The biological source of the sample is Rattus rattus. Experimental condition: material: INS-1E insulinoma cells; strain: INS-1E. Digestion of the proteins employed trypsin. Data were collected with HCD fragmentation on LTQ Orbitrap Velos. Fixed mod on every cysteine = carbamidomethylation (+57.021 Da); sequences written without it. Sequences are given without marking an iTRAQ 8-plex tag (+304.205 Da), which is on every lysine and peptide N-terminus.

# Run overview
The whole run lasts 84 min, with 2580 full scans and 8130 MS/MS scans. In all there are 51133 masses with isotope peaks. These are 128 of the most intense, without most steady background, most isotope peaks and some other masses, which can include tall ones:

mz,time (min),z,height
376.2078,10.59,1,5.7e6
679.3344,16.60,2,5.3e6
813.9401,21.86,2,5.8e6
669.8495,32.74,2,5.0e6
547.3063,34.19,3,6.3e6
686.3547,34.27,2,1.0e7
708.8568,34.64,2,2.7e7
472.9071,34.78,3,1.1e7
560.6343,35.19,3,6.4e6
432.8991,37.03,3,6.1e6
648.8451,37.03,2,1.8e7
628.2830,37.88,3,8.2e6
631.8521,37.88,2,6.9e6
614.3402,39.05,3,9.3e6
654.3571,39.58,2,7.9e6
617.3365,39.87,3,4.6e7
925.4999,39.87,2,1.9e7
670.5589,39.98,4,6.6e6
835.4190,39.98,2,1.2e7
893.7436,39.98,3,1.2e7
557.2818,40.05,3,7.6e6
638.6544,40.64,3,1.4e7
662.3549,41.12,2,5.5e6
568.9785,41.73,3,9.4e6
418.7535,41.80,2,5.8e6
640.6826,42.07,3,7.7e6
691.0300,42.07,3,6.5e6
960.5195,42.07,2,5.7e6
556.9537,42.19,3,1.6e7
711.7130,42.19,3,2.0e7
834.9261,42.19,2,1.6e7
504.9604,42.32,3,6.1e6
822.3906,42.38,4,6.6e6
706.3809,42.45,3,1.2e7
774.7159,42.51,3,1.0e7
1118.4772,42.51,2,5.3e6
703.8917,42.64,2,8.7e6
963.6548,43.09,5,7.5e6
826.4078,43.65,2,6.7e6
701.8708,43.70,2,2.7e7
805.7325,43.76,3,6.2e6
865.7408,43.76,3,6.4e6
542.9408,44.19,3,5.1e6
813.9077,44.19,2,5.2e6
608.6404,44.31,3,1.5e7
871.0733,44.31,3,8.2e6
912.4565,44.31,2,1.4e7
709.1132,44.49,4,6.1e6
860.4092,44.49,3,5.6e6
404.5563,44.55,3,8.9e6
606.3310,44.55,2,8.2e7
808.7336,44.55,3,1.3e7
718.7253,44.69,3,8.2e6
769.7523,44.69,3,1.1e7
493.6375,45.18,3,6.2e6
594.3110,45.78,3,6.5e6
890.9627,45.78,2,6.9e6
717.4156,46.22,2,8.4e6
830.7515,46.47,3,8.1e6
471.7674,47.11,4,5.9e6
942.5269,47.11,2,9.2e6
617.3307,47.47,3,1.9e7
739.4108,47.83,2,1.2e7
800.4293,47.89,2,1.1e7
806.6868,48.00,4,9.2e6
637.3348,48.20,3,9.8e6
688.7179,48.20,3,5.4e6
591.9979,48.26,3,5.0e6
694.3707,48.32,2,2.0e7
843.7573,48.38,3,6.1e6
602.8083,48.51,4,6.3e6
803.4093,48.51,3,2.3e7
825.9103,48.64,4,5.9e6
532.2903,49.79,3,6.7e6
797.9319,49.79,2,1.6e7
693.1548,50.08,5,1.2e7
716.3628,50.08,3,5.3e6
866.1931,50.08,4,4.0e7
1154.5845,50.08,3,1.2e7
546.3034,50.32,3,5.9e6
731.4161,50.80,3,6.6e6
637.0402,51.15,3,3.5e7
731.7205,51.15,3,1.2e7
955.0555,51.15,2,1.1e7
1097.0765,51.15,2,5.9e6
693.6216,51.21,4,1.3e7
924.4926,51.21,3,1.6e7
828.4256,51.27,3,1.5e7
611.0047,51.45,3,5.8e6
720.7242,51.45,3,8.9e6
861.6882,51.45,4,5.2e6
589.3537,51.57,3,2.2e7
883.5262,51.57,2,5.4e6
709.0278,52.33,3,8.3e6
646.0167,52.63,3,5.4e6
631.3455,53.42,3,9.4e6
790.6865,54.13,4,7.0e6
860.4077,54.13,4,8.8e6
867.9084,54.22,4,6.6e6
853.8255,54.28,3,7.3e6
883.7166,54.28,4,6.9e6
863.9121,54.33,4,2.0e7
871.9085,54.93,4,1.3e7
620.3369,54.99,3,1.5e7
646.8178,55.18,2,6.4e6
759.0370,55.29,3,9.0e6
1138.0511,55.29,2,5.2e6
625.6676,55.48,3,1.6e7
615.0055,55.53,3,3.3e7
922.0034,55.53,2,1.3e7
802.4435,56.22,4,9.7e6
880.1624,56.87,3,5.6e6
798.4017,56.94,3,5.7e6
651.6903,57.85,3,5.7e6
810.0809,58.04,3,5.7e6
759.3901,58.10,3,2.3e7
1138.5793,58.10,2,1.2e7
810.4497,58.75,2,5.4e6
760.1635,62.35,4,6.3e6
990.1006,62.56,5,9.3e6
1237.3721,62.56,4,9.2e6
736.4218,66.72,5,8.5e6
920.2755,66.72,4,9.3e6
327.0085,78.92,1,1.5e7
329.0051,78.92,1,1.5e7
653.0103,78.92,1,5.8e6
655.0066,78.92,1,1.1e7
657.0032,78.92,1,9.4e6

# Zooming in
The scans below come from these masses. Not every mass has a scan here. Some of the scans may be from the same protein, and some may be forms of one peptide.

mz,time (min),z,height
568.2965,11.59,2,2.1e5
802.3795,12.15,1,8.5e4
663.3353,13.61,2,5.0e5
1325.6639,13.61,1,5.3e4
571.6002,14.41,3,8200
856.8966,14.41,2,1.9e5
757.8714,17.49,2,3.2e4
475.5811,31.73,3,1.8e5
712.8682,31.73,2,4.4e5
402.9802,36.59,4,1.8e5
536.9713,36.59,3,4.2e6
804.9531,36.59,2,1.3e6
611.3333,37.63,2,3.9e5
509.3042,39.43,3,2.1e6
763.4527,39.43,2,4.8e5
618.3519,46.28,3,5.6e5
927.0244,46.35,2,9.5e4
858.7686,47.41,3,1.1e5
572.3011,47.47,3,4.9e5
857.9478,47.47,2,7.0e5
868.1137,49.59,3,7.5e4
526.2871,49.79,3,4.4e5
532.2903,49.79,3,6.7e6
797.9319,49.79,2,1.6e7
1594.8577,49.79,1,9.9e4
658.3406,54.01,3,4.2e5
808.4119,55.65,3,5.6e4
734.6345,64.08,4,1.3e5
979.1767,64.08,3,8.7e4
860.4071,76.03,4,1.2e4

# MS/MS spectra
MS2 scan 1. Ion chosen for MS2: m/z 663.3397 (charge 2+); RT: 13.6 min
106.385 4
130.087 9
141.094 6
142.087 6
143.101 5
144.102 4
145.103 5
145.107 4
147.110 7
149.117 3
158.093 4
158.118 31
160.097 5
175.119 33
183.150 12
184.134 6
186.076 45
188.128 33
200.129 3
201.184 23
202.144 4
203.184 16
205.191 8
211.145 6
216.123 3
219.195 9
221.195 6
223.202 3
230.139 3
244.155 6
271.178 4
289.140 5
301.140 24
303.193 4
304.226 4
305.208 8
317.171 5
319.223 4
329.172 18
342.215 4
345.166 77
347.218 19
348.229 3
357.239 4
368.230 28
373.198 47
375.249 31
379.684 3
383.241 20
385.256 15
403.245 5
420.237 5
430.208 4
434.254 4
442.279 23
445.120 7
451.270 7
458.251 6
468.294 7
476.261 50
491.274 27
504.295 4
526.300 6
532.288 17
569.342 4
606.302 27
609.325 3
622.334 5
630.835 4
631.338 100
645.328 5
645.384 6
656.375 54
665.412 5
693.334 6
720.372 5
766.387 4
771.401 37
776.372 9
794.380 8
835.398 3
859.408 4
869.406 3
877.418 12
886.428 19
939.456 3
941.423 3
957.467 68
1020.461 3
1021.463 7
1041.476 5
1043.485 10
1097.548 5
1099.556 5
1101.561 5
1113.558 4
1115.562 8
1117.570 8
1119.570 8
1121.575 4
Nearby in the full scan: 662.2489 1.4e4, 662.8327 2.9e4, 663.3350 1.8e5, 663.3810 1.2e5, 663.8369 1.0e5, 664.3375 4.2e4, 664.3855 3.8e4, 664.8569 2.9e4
Shortlist: {"ADDSTM(+15.99)PIR": 0.90}
From: Heterochromatin protein 1-binding protein 3 (Hp1bp3, Q6P747, Rattus norvegicus)
Assigned peaks: 175.119 y1 +R | 385.256 y3 +PI | 532.288 y4 +M(+15.99) | 317.171 y5^2 +T | 720.372 y6 +S | 835.398 y7 +D | 491.274 b2 +AD | 606.302 b3 +D | 693.334 b4 +S | 794.380 b5 +T | 941.423 b6 +M(+15.99) | 158.093 y1-17 | 271.178 y2-17 | 368.230 y3-17 | 468.294 y4-64 | 569.342 y5-64 | 656.375 y6-64 | 771.401 y7-64 | 886.428 y8-64 | 776.372 b5-18 | 877.418 b6-64 | 1020.461 b7-18 | 766.387 a5 | 631.338 precursor-64^2 | 305.208 cleaved tag

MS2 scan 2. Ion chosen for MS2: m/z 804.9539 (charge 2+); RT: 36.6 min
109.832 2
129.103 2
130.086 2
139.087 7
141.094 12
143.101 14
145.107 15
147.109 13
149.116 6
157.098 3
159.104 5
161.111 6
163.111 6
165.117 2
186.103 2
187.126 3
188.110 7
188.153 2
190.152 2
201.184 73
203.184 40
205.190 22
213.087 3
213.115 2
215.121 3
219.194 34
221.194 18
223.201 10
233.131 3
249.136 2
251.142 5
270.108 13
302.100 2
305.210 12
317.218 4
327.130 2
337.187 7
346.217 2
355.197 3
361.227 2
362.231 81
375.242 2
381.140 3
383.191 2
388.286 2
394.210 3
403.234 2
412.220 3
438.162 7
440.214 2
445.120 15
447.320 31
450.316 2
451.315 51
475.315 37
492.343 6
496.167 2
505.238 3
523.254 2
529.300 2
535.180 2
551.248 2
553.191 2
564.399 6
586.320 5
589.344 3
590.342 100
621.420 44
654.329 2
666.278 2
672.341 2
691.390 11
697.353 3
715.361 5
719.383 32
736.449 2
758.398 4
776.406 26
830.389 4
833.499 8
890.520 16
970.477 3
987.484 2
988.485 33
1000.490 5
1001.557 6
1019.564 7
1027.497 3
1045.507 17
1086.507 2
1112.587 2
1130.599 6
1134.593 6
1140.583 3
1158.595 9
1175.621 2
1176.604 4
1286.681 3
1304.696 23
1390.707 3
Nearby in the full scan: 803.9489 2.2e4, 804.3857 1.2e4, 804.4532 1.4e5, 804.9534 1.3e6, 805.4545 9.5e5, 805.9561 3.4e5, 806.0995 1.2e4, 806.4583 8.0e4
Shortlist: {"GIDEGPDGLK": 0.99}
From: Glycerol-3-phosphate dehydrogenase [NAD(+)] (Gpd1l, D3ZAP9, Rattus norvegicus)
Assigned peaks: 451.315 y1 +K | 564.399 y2 +L | 621.420 y3 +G | 736.449 y4 +D | 833.499 y5 +P | 890.520 y6 +G | 1019.564 y7 +E | 1134.593 y8 +D | 362.231 b1 +G | 475.315 b2 +I | 590.342 b3 +D | 719.383 b4 +E | 776.406 b5 +G | 988.485 b7 +PD | 1045.507 b8 +G | 1158.595 b9 +L | 1001.557 y7-18 | 758.398 b5-18 | 970.477 b7-18 | 1027.497 b8-18 | 1140.583 b9-18 | 447.320 a2 | 691.390 a4 | 1130.599 a9 | 213.087 internal PD | 270.108 internal GPD | 302.100 internal DEG | 327.130 internal GPDG | 383.191 internal PDGL | 305.210 cleaved tag

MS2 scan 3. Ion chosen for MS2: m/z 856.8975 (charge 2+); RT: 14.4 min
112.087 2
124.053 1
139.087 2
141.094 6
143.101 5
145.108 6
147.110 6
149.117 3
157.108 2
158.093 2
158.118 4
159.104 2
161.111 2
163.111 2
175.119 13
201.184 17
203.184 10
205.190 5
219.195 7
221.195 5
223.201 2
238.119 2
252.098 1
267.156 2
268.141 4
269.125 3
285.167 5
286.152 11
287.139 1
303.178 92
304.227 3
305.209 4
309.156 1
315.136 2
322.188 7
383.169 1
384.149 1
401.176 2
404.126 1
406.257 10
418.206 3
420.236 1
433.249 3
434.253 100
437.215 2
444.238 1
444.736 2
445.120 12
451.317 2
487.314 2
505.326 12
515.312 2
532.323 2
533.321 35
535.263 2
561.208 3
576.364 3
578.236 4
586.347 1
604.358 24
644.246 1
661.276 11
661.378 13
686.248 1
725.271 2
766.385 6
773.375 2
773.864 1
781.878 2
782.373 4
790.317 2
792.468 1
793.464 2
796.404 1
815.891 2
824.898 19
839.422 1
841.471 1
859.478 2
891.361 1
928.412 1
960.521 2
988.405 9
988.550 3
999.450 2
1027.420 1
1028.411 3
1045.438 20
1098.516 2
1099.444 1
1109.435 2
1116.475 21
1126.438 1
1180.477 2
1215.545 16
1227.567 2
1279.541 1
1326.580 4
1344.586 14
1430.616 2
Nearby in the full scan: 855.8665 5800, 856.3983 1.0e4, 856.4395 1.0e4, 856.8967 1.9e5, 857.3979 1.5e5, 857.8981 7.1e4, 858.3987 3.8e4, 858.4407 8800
Shortlist: {"EVAGPTEM(+15.99)CDQR": 0.99}
From: Utrophin (Utrn, G3V7L1, Rattus norvegicus)
Assigned peaks: 175.119 y1 +R | 303.178 y2 +Q | 418.206 y3 +D | 578.236 y4 +C | 725.271 y5 +M(+15.99) | 1109.435 y9 | 1180.477 y10 +A | 1279.541 y11 +V | 434.253 b1 +E | 533.321 b2 +V | 604.358 b3 +A | 661.378 b4 +G | 859.478 b6 +PT | 157.108 y1-18 | 158.093 y1-17 | 285.167 y2-18 | 286.152 y2-17 | 401.176 y3-17 | 561.208 y4-17 | 661.276 y5-64 | 790.317 y6-64 | 891.361 y7-64 | 988.405 y8-64 | 1045.438 y9-64 | 1116.475 y10-64 | 1215.545 y11-64 | 515.312 b2-18 | 586.347 b3-18 | 841.471 b6-18 | 406.257 a1 | 505.326 a2 | 576.364 a3 | 824.898 precursor-64^2 | 404.126 internal CDQ | 112.087 imm R-17 | 305.209 cleaved tag

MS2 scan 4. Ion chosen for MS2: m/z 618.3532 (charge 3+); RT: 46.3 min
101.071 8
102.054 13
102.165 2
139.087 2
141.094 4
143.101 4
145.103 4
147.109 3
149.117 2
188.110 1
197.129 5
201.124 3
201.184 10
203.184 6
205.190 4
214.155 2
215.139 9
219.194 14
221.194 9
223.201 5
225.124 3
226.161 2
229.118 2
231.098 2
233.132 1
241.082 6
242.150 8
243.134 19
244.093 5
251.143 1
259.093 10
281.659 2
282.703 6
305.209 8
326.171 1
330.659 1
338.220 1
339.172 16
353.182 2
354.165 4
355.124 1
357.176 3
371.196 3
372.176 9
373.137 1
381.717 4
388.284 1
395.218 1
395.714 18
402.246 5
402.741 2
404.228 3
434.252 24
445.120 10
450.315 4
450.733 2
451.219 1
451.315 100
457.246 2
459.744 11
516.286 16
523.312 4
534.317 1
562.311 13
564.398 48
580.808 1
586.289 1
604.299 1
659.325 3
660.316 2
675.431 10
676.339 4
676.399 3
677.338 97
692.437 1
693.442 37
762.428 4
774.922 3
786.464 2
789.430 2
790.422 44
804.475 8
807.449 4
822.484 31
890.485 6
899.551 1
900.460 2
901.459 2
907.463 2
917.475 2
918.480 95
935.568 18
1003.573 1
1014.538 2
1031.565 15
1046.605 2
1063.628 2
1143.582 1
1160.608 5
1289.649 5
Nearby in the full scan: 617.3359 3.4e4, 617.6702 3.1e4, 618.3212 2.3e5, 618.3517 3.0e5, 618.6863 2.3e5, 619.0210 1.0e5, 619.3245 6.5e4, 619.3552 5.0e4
Shortlist: {"EQDLQLEELK": 0.99}
From: General vesicular transport factor p115 (Uso1, P41542, Rattus norvegicus)
Assigned peaks: 451.315 y1 +K | 226.161 y1^2 | 564.398 y2 +L | 282.703 y2^2 | 693.442 y3 +E | 822.484 y4 +E | 935.568 y5 +L | 1063.628 y6 +Q | 434.252 b1 +E | 562.311 b2 +Q | 677.338 b3 +D | 790.422 b4 +L | 918.480 b5 +Q | 1031.565 b6 +L | 1160.608 b7 +E | 1289.649 b8 +E | 675.431 y3-18 | 338.220 y3-18^2 | 804.475 y4-18 | 402.741 y4-18^2 | 1046.605 y6-17 | 523.312 y6-18^2 | 659.325 b3-18 | 660.316 b3-17 | 900.460 b5-18 | 901.459 b5-17 | 1014.538 b6-17 | 1143.582 b7-17 | 534.317 a2 | 762.428 a4 | 890.485 a5 | 1003.573 a6 | 201.124 internal DL-28 | 214.155 internal LQ-28 | 215.139 internal LE-28 | 225.124 internal LE-18 | 229.118 internal DL | 231.098 internal EE-28 | 241.082 internal EE-18 | 242.150 internal LQ | 243.134 internal LE | 244.093 internal QD | 259.093 internal EE | 353.182 internal QLE-18 | 354.165 internal LEE-18 | 357.176 internal QDL | 371.196 internal QLE | 372.176 internal LEE | 101.071 imm Q | 102.054 imm E | 305.209 cleaved tag

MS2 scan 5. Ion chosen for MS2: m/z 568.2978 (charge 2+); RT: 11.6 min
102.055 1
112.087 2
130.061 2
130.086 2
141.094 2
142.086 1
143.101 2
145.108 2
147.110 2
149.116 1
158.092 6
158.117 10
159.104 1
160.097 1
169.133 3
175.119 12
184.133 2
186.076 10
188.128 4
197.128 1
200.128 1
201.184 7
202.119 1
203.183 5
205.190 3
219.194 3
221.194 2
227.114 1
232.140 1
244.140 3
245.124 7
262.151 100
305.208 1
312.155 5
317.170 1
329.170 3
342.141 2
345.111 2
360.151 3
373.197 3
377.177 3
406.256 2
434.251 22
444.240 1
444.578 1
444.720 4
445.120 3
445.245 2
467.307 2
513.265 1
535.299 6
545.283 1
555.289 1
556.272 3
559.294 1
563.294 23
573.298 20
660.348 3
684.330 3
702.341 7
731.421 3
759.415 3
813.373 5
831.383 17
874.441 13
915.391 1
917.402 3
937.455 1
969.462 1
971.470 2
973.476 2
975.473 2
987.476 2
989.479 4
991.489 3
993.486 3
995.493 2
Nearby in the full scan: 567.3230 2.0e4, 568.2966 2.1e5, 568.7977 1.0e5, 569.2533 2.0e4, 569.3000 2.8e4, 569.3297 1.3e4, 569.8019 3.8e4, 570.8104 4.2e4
Shortlist: {"EEPVDSR": 0.99}
From: Methyl-CpG-binding protein 2 (Mecp2, Q00566, Rattus norvegicus)
Assigned peaks: 175.119 y1 +R | 262.151 y2 +S | 377.177 y3 +D | 573.298 y5 +PV | 702.341 y6 +E | 434.251 b1 +E | 563.294 b2 +E | 660.348 b3 +P | 759.415 b4 +V | 874.441 b5 +D | 158.092 y1-17 | 244.140 y2-18 | 245.124 y2-17 | 360.151 y3-17 | 555.289 y5-18 | 556.272 y5-17 | 684.330 y6-18 | 545.283 b2-18 | 406.256 a1 | 535.299 a2 | 731.421 a4 | 559.294 precursor-18^2 | 169.133 internal PV-28 | 197.128 internal PV | 312.155 internal PVD | 102.055 imm E | 112.087 imm R-17 | 305.208 cleaved tag

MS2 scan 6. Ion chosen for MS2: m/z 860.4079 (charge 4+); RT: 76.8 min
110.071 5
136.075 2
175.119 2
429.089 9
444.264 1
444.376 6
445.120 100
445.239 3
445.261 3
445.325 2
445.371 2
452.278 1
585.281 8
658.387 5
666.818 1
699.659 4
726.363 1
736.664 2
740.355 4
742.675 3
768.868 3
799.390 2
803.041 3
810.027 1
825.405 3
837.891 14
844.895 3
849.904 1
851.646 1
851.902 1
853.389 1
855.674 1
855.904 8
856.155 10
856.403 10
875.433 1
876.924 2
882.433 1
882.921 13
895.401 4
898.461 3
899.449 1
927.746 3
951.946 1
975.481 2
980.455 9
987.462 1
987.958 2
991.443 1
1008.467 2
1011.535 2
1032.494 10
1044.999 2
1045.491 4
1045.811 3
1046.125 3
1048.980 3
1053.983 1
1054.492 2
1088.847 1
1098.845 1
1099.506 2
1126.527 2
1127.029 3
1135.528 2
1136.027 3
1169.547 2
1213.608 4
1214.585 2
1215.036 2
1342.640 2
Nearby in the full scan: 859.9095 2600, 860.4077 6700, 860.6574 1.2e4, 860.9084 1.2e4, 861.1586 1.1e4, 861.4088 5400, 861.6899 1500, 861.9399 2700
Shortlist: {"FW(+31.99)EVISDEHGIDPTGSYHGDSDLQLER": 0.85, "anything else": 0.15}
From: Tubulin beta-2B chain (Tubb2b, Q3KRE8, Rattus norvegicus) (or a close relative)
Assigned peaks: 175.119 y1 +R | 658.387 y5 | 975.481 y8 +DSD | 1032.494 y9 +G | 1169.547 y10 +H | 585.281 y10^2 | 666.818 y11^2 +Y | 837.891 y15^2 | 895.401 y16^2 +D | 951.946 y17^2 +I | 980.455 y18^2 +G | 1048.980 y19^2 +H | 699.659 y19^3 | 742.675 y20^3 +E | 810.027 y22^3 +SD | 452.278 b1 +F | 799.390 b3 +W(+31.99)E | 898.461 b4 +V | 1011.535 b5 +I | 1213.608 b7 +SD | 1342.640 b8 +E | 740.355 b9^2 +H | 768.868 b10^2 +G | 825.405 b11^2 +I | 882.921 b12^2 +D | 1053.983 b16^2 | 1135.528 b17^2 +Y | 803.041 b18^3 +H | 927.746 b22^3 | 1045.811 b25^3 +LQL | 1088.847 b26^3 +E | 1044.999 b16-18^2 | 1126.527 b17-18^2 | 855.904 precursor-18^4 | 856.155 precursor-17^4 | 110.071 imm H | 136.075 imm Y | 856.403 precursor-17^4 isotope | 899.449 b4 isotope | 1045.491 b16-18^2 isotope | 1054.492 b16^2 isotope | 1127.029 b17-18^2 isotope | 1136.027 b17^2 isotope

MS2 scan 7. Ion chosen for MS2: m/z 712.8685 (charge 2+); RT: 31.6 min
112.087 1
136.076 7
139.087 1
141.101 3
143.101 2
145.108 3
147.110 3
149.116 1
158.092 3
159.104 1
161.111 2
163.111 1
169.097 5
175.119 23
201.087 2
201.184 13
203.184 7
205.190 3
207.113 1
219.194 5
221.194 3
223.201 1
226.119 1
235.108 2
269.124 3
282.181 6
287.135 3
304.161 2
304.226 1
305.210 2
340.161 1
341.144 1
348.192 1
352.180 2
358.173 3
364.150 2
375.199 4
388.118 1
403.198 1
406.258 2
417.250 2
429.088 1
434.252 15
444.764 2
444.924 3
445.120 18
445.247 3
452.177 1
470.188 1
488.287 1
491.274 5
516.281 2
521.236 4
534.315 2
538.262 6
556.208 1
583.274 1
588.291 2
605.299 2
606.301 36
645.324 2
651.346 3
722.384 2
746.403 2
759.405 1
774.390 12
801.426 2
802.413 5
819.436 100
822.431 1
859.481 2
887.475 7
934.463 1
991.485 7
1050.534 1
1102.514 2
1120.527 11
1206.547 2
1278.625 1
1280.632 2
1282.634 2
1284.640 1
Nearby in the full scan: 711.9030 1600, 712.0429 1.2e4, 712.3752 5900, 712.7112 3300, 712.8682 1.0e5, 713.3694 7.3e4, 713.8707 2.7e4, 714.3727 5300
Shortlist: {"EGDPAIYAER": 0.99}
From: Testin (Tes, Q2LAP6, Rattus norvegicus)
Assigned peaks: 175.119 y1 +R | 304.161 y2 +E | 375.199 y3 +A | 538.262 y4 +Y | 651.346 y5 +I | 722.384 y6 +A | 819.436 y7 +P | 934.463 y8 +D | 991.485 y9 +G | 434.252 b1 +E | 491.274 b2 +G | 606.301 b3 +D | 774.390 b5 +PA | 887.475 b6 +I | 1050.534 b7 +Y | 158.092 y1-17 | 287.135 y2-17 | 358.173 y3-17 | 521.236 y4-17 | 801.426 y7-18 | 802.413 y7-17 | 588.291 b3-18 | 406.258 a1 | 746.403 a5 | 859.481 a6 | 141.101 internal PA-28 | 169.097 internal PA | 201.087 internal AE | 207.113 internal YA-28 | 235.108 internal YA | 282.181 internal PAI | 341.144 internal GDPA | 348.192 internal AIY | 364.150 internal YAE | 445.247 internal PAIY | 516.281 internal PAIYA | 645.324 internal PAIYAE | 112.087 imm R-17 | 136.076 imm Y | 305.210 cleaved tag

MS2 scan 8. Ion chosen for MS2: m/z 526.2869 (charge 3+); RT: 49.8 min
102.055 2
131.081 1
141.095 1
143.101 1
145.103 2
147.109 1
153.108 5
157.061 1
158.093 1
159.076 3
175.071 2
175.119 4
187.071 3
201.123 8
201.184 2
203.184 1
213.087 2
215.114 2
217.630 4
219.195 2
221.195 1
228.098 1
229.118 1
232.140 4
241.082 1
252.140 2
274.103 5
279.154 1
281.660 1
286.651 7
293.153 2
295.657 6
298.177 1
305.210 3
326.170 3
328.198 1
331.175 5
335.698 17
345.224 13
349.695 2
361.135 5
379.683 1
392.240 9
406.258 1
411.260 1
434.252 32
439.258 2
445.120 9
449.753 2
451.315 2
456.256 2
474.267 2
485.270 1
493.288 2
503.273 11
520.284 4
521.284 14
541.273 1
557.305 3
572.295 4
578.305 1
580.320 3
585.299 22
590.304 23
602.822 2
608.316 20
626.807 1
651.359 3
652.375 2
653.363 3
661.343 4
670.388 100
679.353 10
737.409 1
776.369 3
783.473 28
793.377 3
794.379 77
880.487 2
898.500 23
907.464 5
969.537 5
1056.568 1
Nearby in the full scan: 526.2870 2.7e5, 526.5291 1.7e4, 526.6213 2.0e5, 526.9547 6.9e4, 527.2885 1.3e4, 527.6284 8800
Shortlist: {"ESSADILT(-18.01)EIGR": 0.85, "anything else": 0.15}
From: Voltage-gated monoatomic cation channel TMEM109 (Tmem109, Q6AYQ4, Rattus norvegicus)
Assigned peaks: 175.119 y1 +R | 232.140 y2 +G | 345.224 y3 +I | 474.267 y4 +E | 557.305 y5 +T(-18.01) | 279.154 y5^2 | 670.388 y6 +L | 335.698 y6^2 | 783.473 y7 +I | 392.240 y7^2 | 898.500 y8 +D | 449.753 y8^2 | 969.537 y9 +A | 485.270 y9^2 | 1056.568 y10 +S | 434.252 b1 +E | 521.284 b2 +S | 608.316 b3 +S | 679.353 b4 +A | 794.379 b5 +D | 907.464 b6 +I | 158.093 y1-17 | 215.114 y2-17 | 328.198 y3-17 | 456.256 y4-18 | 652.375 y6-18 | 653.363 y6-17 | 880.487 y8-18 | 503.273 b2-18 | 590.304 b3-18 | 661.343 b4-18 | 776.369 b5-18 | 406.258 a1 | 493.288 a2 | 580.320 a3 | 651.359 a4 | 520.284 precursor-18^3 | 131.081 internal SA-28 | 157.061 internal SS-18 | 159.076 internal SA | 175.071 internal SS | 187.071 internal AD | 201.123 internal DI-28 | 213.087 internal T(-18.01)E | 229.118 internal DI | 274.103 internal SAD | 326.170 internal LT(-18.01)E | 361.135 internal SSAD | 439.258 internal ILT(-18.01)E | 102.055 imm E | 305.210 cleaved tag

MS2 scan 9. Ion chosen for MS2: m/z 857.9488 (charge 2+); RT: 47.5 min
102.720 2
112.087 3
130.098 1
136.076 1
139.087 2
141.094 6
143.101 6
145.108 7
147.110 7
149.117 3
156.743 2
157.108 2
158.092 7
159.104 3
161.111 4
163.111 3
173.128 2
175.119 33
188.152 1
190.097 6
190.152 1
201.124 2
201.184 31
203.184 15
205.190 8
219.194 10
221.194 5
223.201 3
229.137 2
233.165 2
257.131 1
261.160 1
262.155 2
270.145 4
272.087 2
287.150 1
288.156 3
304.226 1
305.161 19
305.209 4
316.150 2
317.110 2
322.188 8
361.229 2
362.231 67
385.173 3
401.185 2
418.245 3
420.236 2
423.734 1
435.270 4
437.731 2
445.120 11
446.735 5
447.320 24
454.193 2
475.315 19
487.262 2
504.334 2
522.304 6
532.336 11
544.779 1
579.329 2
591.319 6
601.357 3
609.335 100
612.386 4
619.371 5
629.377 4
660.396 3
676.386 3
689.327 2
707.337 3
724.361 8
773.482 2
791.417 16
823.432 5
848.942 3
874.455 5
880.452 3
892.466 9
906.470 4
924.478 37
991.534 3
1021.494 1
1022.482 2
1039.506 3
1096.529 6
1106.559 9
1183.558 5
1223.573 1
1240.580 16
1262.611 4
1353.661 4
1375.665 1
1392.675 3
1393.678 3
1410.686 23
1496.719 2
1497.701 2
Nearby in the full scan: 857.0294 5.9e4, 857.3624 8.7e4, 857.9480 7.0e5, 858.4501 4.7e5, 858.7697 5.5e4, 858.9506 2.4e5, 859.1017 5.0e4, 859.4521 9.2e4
Shortlist: {"GLGSGDTVDSSIFR": 0.99}
From: Signal-induced proliferation-associated 1 like 3 (Sipa1l3, F1LYG2, Rattus norvegicus)
Assigned peaks: 175.119 y1 +R | 322.188 y2 +F | 435.270 y3 +I | 522.304 y4 +S | 609.335 y5 +S | 724.361 y6 +D | 823.432 y7 +V | 924.478 y8 +T | 1039.506 y9 +D | 1096.529 y10 +G | 1183.558 y11 +S | 1240.580 y12 +G | 1353.661 y13 +L | 362.231 b1 +G | 475.315 b2 +L | 532.336 b3 +G | 619.371 b4 +S | 676.386 b5 +G | 791.417 b6 +D | 892.466 b7 +T | 991.534 b8 +V | 1106.559 b9 +D | 157.108 y1-18 | 158.092 y1-17 | 305.161 y2-17 | 418.245 y3-17 | 591.319 y5-18 | 707.337 y6-17 | 906.470 y8-18 | 1021.494 y9-18 | 1022.482 y9-17 | 601.357 b4-18 | 874.455 b7-18 | 1262.611 b11-18 | 447.320 a2 | 848.942 precursor-18^2 | 173.128 internal TV-28 | 201.124 internal TV | 233.165 internal IF-28 | 261.160 internal IF | 270.145 internal SSI-18 | 288.156 internal SSI | 316.150 internal DTV | 317.110 internal GSGD | 112.087 imm R-17 | 305.209 cleaved tag

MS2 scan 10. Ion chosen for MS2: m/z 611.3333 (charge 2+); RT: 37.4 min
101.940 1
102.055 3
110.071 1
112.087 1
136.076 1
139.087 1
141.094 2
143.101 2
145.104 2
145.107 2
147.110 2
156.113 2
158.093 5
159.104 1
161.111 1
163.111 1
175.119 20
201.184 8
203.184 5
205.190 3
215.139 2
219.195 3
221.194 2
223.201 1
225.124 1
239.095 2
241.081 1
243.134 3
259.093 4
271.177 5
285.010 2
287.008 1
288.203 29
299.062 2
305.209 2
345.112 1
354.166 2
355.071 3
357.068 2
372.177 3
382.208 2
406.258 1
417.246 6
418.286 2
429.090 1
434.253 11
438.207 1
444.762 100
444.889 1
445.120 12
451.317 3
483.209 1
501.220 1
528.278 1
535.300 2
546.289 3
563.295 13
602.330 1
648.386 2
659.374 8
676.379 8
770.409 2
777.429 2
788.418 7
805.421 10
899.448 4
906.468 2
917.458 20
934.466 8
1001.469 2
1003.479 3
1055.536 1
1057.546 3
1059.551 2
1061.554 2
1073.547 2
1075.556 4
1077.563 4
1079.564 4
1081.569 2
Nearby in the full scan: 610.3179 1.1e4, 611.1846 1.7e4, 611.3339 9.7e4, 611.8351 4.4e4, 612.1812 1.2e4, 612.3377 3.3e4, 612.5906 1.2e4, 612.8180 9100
Shortlist: {"EEIEELR": 0.55, "EELEEIR": 0.35}
These differ only by I and L, which have the same mass.
From: General vesicular transport factor p115 (Uso1, P41542, Rattus norvegicus) (or a close relative)
Assigned peaks, assuming the first: 175.119 y1 +R | 288.203 y2 +L | 417.246 y3 +E | 546.289 y4 +E | 659.374 y5 +I | 788.418 y6 +E | 434.253 b1 +E | 563.295 b2 +E | 676.379 b3 +I | 805.421 b4 +E | 934.466 b5 +E | 158.093 y1-17 | 271.177 y2-17 | 528.278 y4-18 | 770.409 y6-18 | 406.258 a1 | 535.300 a2 | 648.386 a3 | 777.429 a4 | 906.468 a5 | 602.330 precursor-18^2 | 354.166 internal EIE-18 | 372.177 internal EIE | 501.220 internal EIEE | 102.055 imm E | 112.087 imm R-17 | 305.209 cleaved tag

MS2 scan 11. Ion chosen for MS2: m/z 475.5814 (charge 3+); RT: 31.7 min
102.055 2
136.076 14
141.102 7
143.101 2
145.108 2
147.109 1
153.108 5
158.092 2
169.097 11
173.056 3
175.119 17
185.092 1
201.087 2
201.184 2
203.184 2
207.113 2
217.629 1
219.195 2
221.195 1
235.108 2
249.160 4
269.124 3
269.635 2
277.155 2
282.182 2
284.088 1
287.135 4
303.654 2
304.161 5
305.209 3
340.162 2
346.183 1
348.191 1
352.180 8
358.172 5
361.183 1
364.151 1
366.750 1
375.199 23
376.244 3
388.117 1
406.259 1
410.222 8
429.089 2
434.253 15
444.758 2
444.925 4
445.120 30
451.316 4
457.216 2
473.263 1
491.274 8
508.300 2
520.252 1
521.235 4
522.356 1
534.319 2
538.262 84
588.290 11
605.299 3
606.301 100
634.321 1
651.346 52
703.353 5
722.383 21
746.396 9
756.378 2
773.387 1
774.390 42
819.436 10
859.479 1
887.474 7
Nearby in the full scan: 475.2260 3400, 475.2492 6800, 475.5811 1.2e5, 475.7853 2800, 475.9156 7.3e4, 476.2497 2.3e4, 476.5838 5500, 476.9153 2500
Same neutral mass as scan 7, in a different charge state and at about the same time. The peaks in common include scan 7's b6, y1, y2, y3, y4, y5, y6 and y7.
Shortlist: {"EGDPAIYAER": 0.99}
From: Testin (Tes, Q2LAP6, Rattus norvegicus)
Assigned peaks: 175.119 y1 +R | 304.161 y2 +E | 375.199 y3 +A | 538.262 y4 +Y | 269.635 y4^2 | 651.346 y5 +I | 722.383 y6 +A | 819.436 y7 +P | 410.222 y7^2 | 434.253 b1 +E | 491.274 b2 +G | 606.301 b3 +D | 703.353 b4 +P | 774.390 b5 +A | 887.474 b6 +I | 158.092 y1-17 | 287.135 y2-17 | 358.172 y3-17 | 520.252 y4-18 | 521.235 y4-17 | 634.321 y5-17 | 473.263 b2-18 | 588.290 b3-18 | 756.378 b5-18 | 406.259 a1 | 746.396 a5 | 859.479 a6 | 141.102 internal PA-28 | 169.097 internal PA | 173.056 internal GD | 201.087 internal AE | 207.113 internal YA-28 | 235.108 internal YA | 249.160 internal IY-28 | 277.155 internal IY | 282.182 internal PAI | 348.191 internal AIY | 364.151 internal YAE | 102.055 imm E | 136.076 imm Y | 305.209 cleaved tag

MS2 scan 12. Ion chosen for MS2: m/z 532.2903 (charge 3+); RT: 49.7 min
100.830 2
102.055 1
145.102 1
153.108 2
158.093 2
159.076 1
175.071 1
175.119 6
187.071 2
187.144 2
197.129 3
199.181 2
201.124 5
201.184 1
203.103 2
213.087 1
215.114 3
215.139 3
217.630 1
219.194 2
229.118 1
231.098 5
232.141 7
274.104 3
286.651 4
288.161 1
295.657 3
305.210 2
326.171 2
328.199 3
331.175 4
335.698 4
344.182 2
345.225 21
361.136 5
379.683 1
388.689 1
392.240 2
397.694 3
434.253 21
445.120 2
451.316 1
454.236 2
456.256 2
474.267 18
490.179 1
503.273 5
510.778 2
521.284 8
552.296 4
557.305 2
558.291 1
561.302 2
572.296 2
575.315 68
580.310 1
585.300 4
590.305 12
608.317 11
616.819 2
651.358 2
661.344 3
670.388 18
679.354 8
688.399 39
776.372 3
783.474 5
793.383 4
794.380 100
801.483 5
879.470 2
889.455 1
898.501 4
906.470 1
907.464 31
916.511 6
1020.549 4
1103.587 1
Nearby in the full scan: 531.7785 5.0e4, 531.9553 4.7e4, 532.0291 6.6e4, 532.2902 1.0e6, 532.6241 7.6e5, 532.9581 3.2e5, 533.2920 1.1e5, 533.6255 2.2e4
Compared with scan 8, this peptide measures about 18.01 Da heavier. Shared peaks include that scan's b3, b4, b5, b6, y1, y2, y3 and y4. Moved by the same mass, divided by the ion's charge: that scan's y5 to 575.315, y5^2 to 288.161, y6 to 688.399, y7 to 801.483, y8 to 916.511.
Shortlist: {"ESSADILTEIGR": 0.99}
From: Voltage-gated monoatomic cation channel TMEM109 (Tmem109, Q6AYQ4, Rattus norvegicus)
Assigned peaks: 175.119 y1 +R | 232.141 y2 +G | 345.225 y3 +I | 474.267 y4 +E | 575.315 y5 +T | 288.161 y5^2 | 688.399 y6 +L | 801.483 y7 +I | 916.511 y8 +D | 434.253 b1 +E | 521.284 b2 +S | 608.317 b3 +S | 679.354 b4 +A | 794.380 b5 +D | 907.464 b6 +I | 1020.549 b7 +L | 158.093 y1-17 | 215.114 y2-17 | 328.199 y3-17 | 456.256 y4-18 | 557.305 y5-18 | 558.291 y5-17 | 670.388 y6-18 | 335.698 y6-18^2 | 783.474 y7-18 | 392.240 y7-18^2 | 898.501 y8-18 | 503.273 b2-18 | 590.305 b3-18 | 661.344 b4-18 | 776.372 b5-18 | 889.455 b6-18 | 1103.587 b8-18 | 651.358 a4 | 879.470 a6 | 159.076 internal SA | 175.071 internal SS | 187.071 internal AD | 187.144 internal LT-28 | 197.129 internal LT-18 | 201.124 internal DI-28 | 203.103 internal TE-28 | 213.087 internal TE-18 | 215.139 internal LT | 229.118 internal DI | 231.098 internal TE | 274.104 internal SAD | 326.171 internal LTE-18 | 344.182 internal LTE | 361.136 internal SSAD | 102.055 imm E | 305.210 cleaved tag

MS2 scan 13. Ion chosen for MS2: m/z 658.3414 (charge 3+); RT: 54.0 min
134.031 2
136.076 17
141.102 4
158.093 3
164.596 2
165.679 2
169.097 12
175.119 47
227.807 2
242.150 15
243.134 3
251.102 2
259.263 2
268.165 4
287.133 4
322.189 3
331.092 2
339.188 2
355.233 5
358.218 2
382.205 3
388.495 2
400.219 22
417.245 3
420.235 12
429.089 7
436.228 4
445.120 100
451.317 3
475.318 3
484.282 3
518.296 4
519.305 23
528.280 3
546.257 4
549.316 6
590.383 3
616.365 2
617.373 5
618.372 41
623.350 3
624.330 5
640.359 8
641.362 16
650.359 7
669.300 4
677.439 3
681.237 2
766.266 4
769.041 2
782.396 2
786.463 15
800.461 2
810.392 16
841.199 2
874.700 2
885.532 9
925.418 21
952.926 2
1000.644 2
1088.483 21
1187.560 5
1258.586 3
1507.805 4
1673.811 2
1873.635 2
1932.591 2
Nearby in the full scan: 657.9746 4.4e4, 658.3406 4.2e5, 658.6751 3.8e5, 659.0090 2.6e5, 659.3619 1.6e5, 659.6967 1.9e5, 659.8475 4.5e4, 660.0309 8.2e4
Shortlist: {"DVVPAVYDCTLNFR": 0.99}
From: 1-acyl-sn-glycerol-3-phosphate acyltransferase delta (Agpat4, Q924S1, Rattus norvegicus)
Assigned peaks: 175.119 y1 +R | 322.189 y2 +F | 436.228 y3 +N | 549.316 y4 +L | 650.359 y5 +T | 810.392 y6 +C | 925.418 y7 +D | 1088.483 y8 +Y | 1187.560 y9 +V | 1258.586 y10 +A | 420.235 b1 +D | 519.305 b2 +V | 618.372 b3 +V | 786.463 b5 +PA | 885.532 b6 +V | 158.093 y1-17 | 590.383 a3 | 141.102 internal PA-28 | 169.097 internal PA | 268.165 internal VPA | 546.257 internal PAVYD | 136.076 imm Y

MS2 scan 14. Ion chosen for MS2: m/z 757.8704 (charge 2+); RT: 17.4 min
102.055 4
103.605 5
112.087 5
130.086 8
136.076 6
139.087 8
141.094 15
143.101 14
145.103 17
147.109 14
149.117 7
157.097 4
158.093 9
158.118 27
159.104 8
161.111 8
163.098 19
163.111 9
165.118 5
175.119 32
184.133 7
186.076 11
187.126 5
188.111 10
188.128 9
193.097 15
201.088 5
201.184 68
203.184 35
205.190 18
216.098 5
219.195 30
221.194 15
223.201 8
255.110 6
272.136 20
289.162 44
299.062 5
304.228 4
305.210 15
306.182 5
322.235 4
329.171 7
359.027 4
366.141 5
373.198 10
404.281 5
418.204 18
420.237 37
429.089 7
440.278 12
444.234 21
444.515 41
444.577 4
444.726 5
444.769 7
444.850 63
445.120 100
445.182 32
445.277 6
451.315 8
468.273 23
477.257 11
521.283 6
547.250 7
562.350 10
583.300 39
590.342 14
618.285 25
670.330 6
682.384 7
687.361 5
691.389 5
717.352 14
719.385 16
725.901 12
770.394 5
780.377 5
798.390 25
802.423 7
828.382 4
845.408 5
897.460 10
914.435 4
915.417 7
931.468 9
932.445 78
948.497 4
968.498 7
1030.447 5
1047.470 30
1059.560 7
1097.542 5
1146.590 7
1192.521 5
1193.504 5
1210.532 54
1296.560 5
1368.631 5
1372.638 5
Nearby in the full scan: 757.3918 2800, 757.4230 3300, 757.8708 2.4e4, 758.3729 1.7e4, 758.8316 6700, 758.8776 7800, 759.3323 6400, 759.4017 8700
Shortlist: {"YDSQVAEENR": 0.99}
From: mRNA-capping enzyme (Rngtt, A6IIL7, Rattus norvegicus)
Assigned peaks: 175.119 y1 +R | 289.162 y2 +N | 418.204 y3 +E | 547.250 y4 +E | 618.285 y5 +A | 717.352 y6 +V | 845.408 y7 +Q | 932.445 y8 +S | 1047.470 y9 +D | 468.273 b1 +Y | 583.300 b2 +D | 670.330 b3 +S | 798.390 b4 +Q | 897.460 b5 +V | 968.498 b6 +A | 1097.542 b7 +E | 158.093 y1-17 | 272.136 y2-17 | 828.382 y7-17 | 914.435 y8-18 | 915.417 y8-17 | 1030.447 y9-17 | 780.377 b4-18 | 440.278 a1 | 770.394 a4 | 102.055 imm E | 112.087 imm R-17 | 136.076 imm Y | 305.210 cleaved tag

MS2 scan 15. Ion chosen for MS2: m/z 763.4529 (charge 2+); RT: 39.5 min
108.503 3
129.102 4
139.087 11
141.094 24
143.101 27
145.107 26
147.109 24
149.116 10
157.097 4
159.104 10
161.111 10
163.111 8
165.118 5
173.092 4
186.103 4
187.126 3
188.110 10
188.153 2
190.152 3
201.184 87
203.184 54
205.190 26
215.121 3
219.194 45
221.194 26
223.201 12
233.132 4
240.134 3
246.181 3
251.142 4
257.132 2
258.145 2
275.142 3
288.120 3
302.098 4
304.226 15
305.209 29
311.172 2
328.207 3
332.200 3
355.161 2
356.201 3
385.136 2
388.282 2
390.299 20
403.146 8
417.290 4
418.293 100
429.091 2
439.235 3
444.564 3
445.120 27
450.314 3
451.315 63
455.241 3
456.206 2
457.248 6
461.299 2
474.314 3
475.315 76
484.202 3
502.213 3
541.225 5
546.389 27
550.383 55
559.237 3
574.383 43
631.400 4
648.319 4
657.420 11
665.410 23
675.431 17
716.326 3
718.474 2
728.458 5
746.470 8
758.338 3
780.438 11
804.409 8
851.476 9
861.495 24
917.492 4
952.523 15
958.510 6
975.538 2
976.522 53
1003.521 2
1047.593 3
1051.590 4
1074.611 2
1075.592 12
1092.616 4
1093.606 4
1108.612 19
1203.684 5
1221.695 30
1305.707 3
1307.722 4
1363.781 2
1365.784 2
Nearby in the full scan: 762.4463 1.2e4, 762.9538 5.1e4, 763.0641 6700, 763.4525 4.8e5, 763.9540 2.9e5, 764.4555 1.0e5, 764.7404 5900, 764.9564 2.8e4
Shortlist: {"LGVTADDVK": 0.99}
From: Malate dehydrogenase, cytoplasmic (Mdh1, O88989, Rattus norvegicus)
Assigned peaks: 451.315 y1 +K | 550.383 y2 +V | 665.410 y3 +D | 780.438 y4 +D | 851.476 y5 +A | 952.523 y6 +T | 1051.590 y7 +V | 1108.612 y8 +G | 418.293 b1 +L | 475.315 b2 +G | 574.383 b3 +V | 675.431 b4 +T | 746.470 b5 +A | 861.495 b6 +D | 976.522 b7 +D | 1075.592 b8 +V | 657.420 b4-18 | 728.458 b5-18 | 958.510 b7-18 | 390.299 a1 | 546.389 a3 | 718.474 a5 | 1047.593 a8 | 129.102 internal GV-28 | 157.097 internal GV | 173.092 internal TA | 240.134 internal GVT-18 | 258.145 internal GVT | 288.120 internal TAD | 302.098 internal ADD | 403.146 internal TADD | 305.209 cleaved tag

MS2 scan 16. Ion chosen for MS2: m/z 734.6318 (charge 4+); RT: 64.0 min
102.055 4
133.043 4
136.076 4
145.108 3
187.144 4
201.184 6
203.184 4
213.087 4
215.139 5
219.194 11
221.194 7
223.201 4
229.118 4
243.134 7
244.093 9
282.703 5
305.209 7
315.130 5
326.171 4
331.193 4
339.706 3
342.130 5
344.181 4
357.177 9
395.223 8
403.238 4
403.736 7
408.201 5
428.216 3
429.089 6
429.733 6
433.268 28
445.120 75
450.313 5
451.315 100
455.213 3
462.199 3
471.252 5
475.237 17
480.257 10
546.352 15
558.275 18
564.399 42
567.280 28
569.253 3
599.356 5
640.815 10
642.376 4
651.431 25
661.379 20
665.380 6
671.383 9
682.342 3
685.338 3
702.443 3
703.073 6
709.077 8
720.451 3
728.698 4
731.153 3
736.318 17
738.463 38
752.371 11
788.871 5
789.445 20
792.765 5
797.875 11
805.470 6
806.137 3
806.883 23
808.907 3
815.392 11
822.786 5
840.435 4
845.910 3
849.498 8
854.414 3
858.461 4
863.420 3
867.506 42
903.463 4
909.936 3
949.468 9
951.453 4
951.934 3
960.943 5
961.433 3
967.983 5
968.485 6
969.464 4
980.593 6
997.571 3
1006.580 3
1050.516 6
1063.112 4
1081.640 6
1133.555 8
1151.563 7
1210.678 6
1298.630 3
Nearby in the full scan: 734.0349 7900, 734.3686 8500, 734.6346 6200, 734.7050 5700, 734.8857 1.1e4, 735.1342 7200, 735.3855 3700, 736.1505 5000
Shortlist: {"QLDQCTTFANEIETIESSLK": 0.99}
From: Utrophin (Utrn, G3V7L1, Rattus norvegicus)
Assigned peaks: 451.315 y1 +K | 564.399 y2 +L | 282.703 y2^2 | 651.431 y3 +S | 738.463 y4 +S | 867.506 y5 +E | 980.593 y6 +I | 1081.640 y7 +T | 1210.678 y8 +E | 433.268 b1 +Q | 546.352 b2 +L | 661.379 b3 +D | 949.468 b5 +QC | 1050.516 b6 +T | 1151.563 b7 +T | 1298.630 b8 +F | 720.451 y4-18 | 849.498 y5-18 | 1133.555 b7-18 | 187.144 internal TI-28 | 215.139 internal TI | 229.118 internal LD | 243.134 internal EI | 244.093 internal DQ | 315.130 internal ANE | 326.171 internal IET-18 | 344.181 internal IET | 357.177 internal LDQ | 428.216 internal ANEI | 462.199 internal FANE | 102.055 imm E | 133.043 imm C(cam) | 305.209 cleaved tag

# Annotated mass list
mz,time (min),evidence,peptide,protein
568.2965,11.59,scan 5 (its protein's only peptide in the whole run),EEPVDSR,Mecp2 (rests on one peptide)
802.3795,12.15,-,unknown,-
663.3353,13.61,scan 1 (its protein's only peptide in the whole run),ADDSTM(+15.99)PIR,Hp1bp3 (rests on one peptide)
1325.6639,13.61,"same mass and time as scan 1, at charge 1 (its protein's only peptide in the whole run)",ADDSTM(+15.99)PIR,Hp1bp3 (rests on one peptide)
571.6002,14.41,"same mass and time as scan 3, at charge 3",EVAGPTEM(+15.99)CDQR,Utrn
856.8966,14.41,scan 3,EVAGPTEM(+15.99)CDQR,Utrn
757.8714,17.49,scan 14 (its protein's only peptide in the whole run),YDSQVAEENR,Rngtt (rests on one peptide)
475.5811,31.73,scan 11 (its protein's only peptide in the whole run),EGDPAIYAER,Tes (rests on one peptide)
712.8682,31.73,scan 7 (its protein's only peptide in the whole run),EGDPAIYAER,Tes (rests on one peptide)
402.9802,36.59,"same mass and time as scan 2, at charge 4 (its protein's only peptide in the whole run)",GIDEGPDGLK,Gpd1l (rests on one peptide)
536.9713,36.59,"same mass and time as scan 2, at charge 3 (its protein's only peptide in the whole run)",GIDEGPDGLK,Gpd1l (rests on one peptide)
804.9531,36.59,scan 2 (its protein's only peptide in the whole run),GIDEGPDGLK,Gpd1l (rests on one peptide)
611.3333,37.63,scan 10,EEIEELR (I or L uncertain),Uso1 (or a close relative)
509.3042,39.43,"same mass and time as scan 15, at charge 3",LGVTADDVK,Mdh1
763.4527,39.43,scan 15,LGVTADDVK,Mdh1
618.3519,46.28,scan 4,EQDLQLEELK,Uso1
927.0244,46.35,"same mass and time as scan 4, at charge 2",EQDLQLEELK,Uso1
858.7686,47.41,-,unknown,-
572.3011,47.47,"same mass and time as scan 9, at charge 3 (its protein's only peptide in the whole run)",GLGSGDTVDSSIFR,Sipa1l3 (rests on one peptide)
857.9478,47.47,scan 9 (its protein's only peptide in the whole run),GLGSGDTVDSSIFR,Sipa1l3 (rests on one peptide)
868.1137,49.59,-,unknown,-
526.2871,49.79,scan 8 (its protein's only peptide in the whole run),ESSADILT(-18.01)EIGR,Tmem109 (rests on one peptide)
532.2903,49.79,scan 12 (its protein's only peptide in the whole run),ESSADILTEIGR,Tmem109 (rests on one peptide)
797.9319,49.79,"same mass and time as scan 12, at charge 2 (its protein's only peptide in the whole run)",ESSADILTEIGR,Tmem109 (rests on one peptide)
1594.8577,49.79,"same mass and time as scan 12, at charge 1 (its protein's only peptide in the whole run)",ESSADILTEIGR,Tmem109 (rests on one peptide)
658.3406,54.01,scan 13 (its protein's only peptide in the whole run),DVVPAVYDCTLNFR,Agpat4 (rests on one peptide)
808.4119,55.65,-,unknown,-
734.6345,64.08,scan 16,QLDQCTTFANEIETIESSLK,Utrn
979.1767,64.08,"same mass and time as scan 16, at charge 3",QLDQCTTFANEIETIESSLK,Utrn
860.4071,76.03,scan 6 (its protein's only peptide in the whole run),FW(+31.99)EVISDEHGIDPTGSYHGDSDLQLER,Tubb2b (or a close relative) (rests on one peptide)

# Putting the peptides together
- Scans 3 and 16: 2 peptides of Utrophin (Utrn, G3V7L1, Rattus norvegicus). These scans cover residues 1055-1074 and 2965-2976 of its 3419 residues.
- Scans 4 and 10: 2 peptides of General vesicular transport factor p115 (Uso1, P41542, Rattus norvegicus). These scans cover residues 661-670 and 737-743 of its 959 residues. 1 of the peptides could also come from a close relative.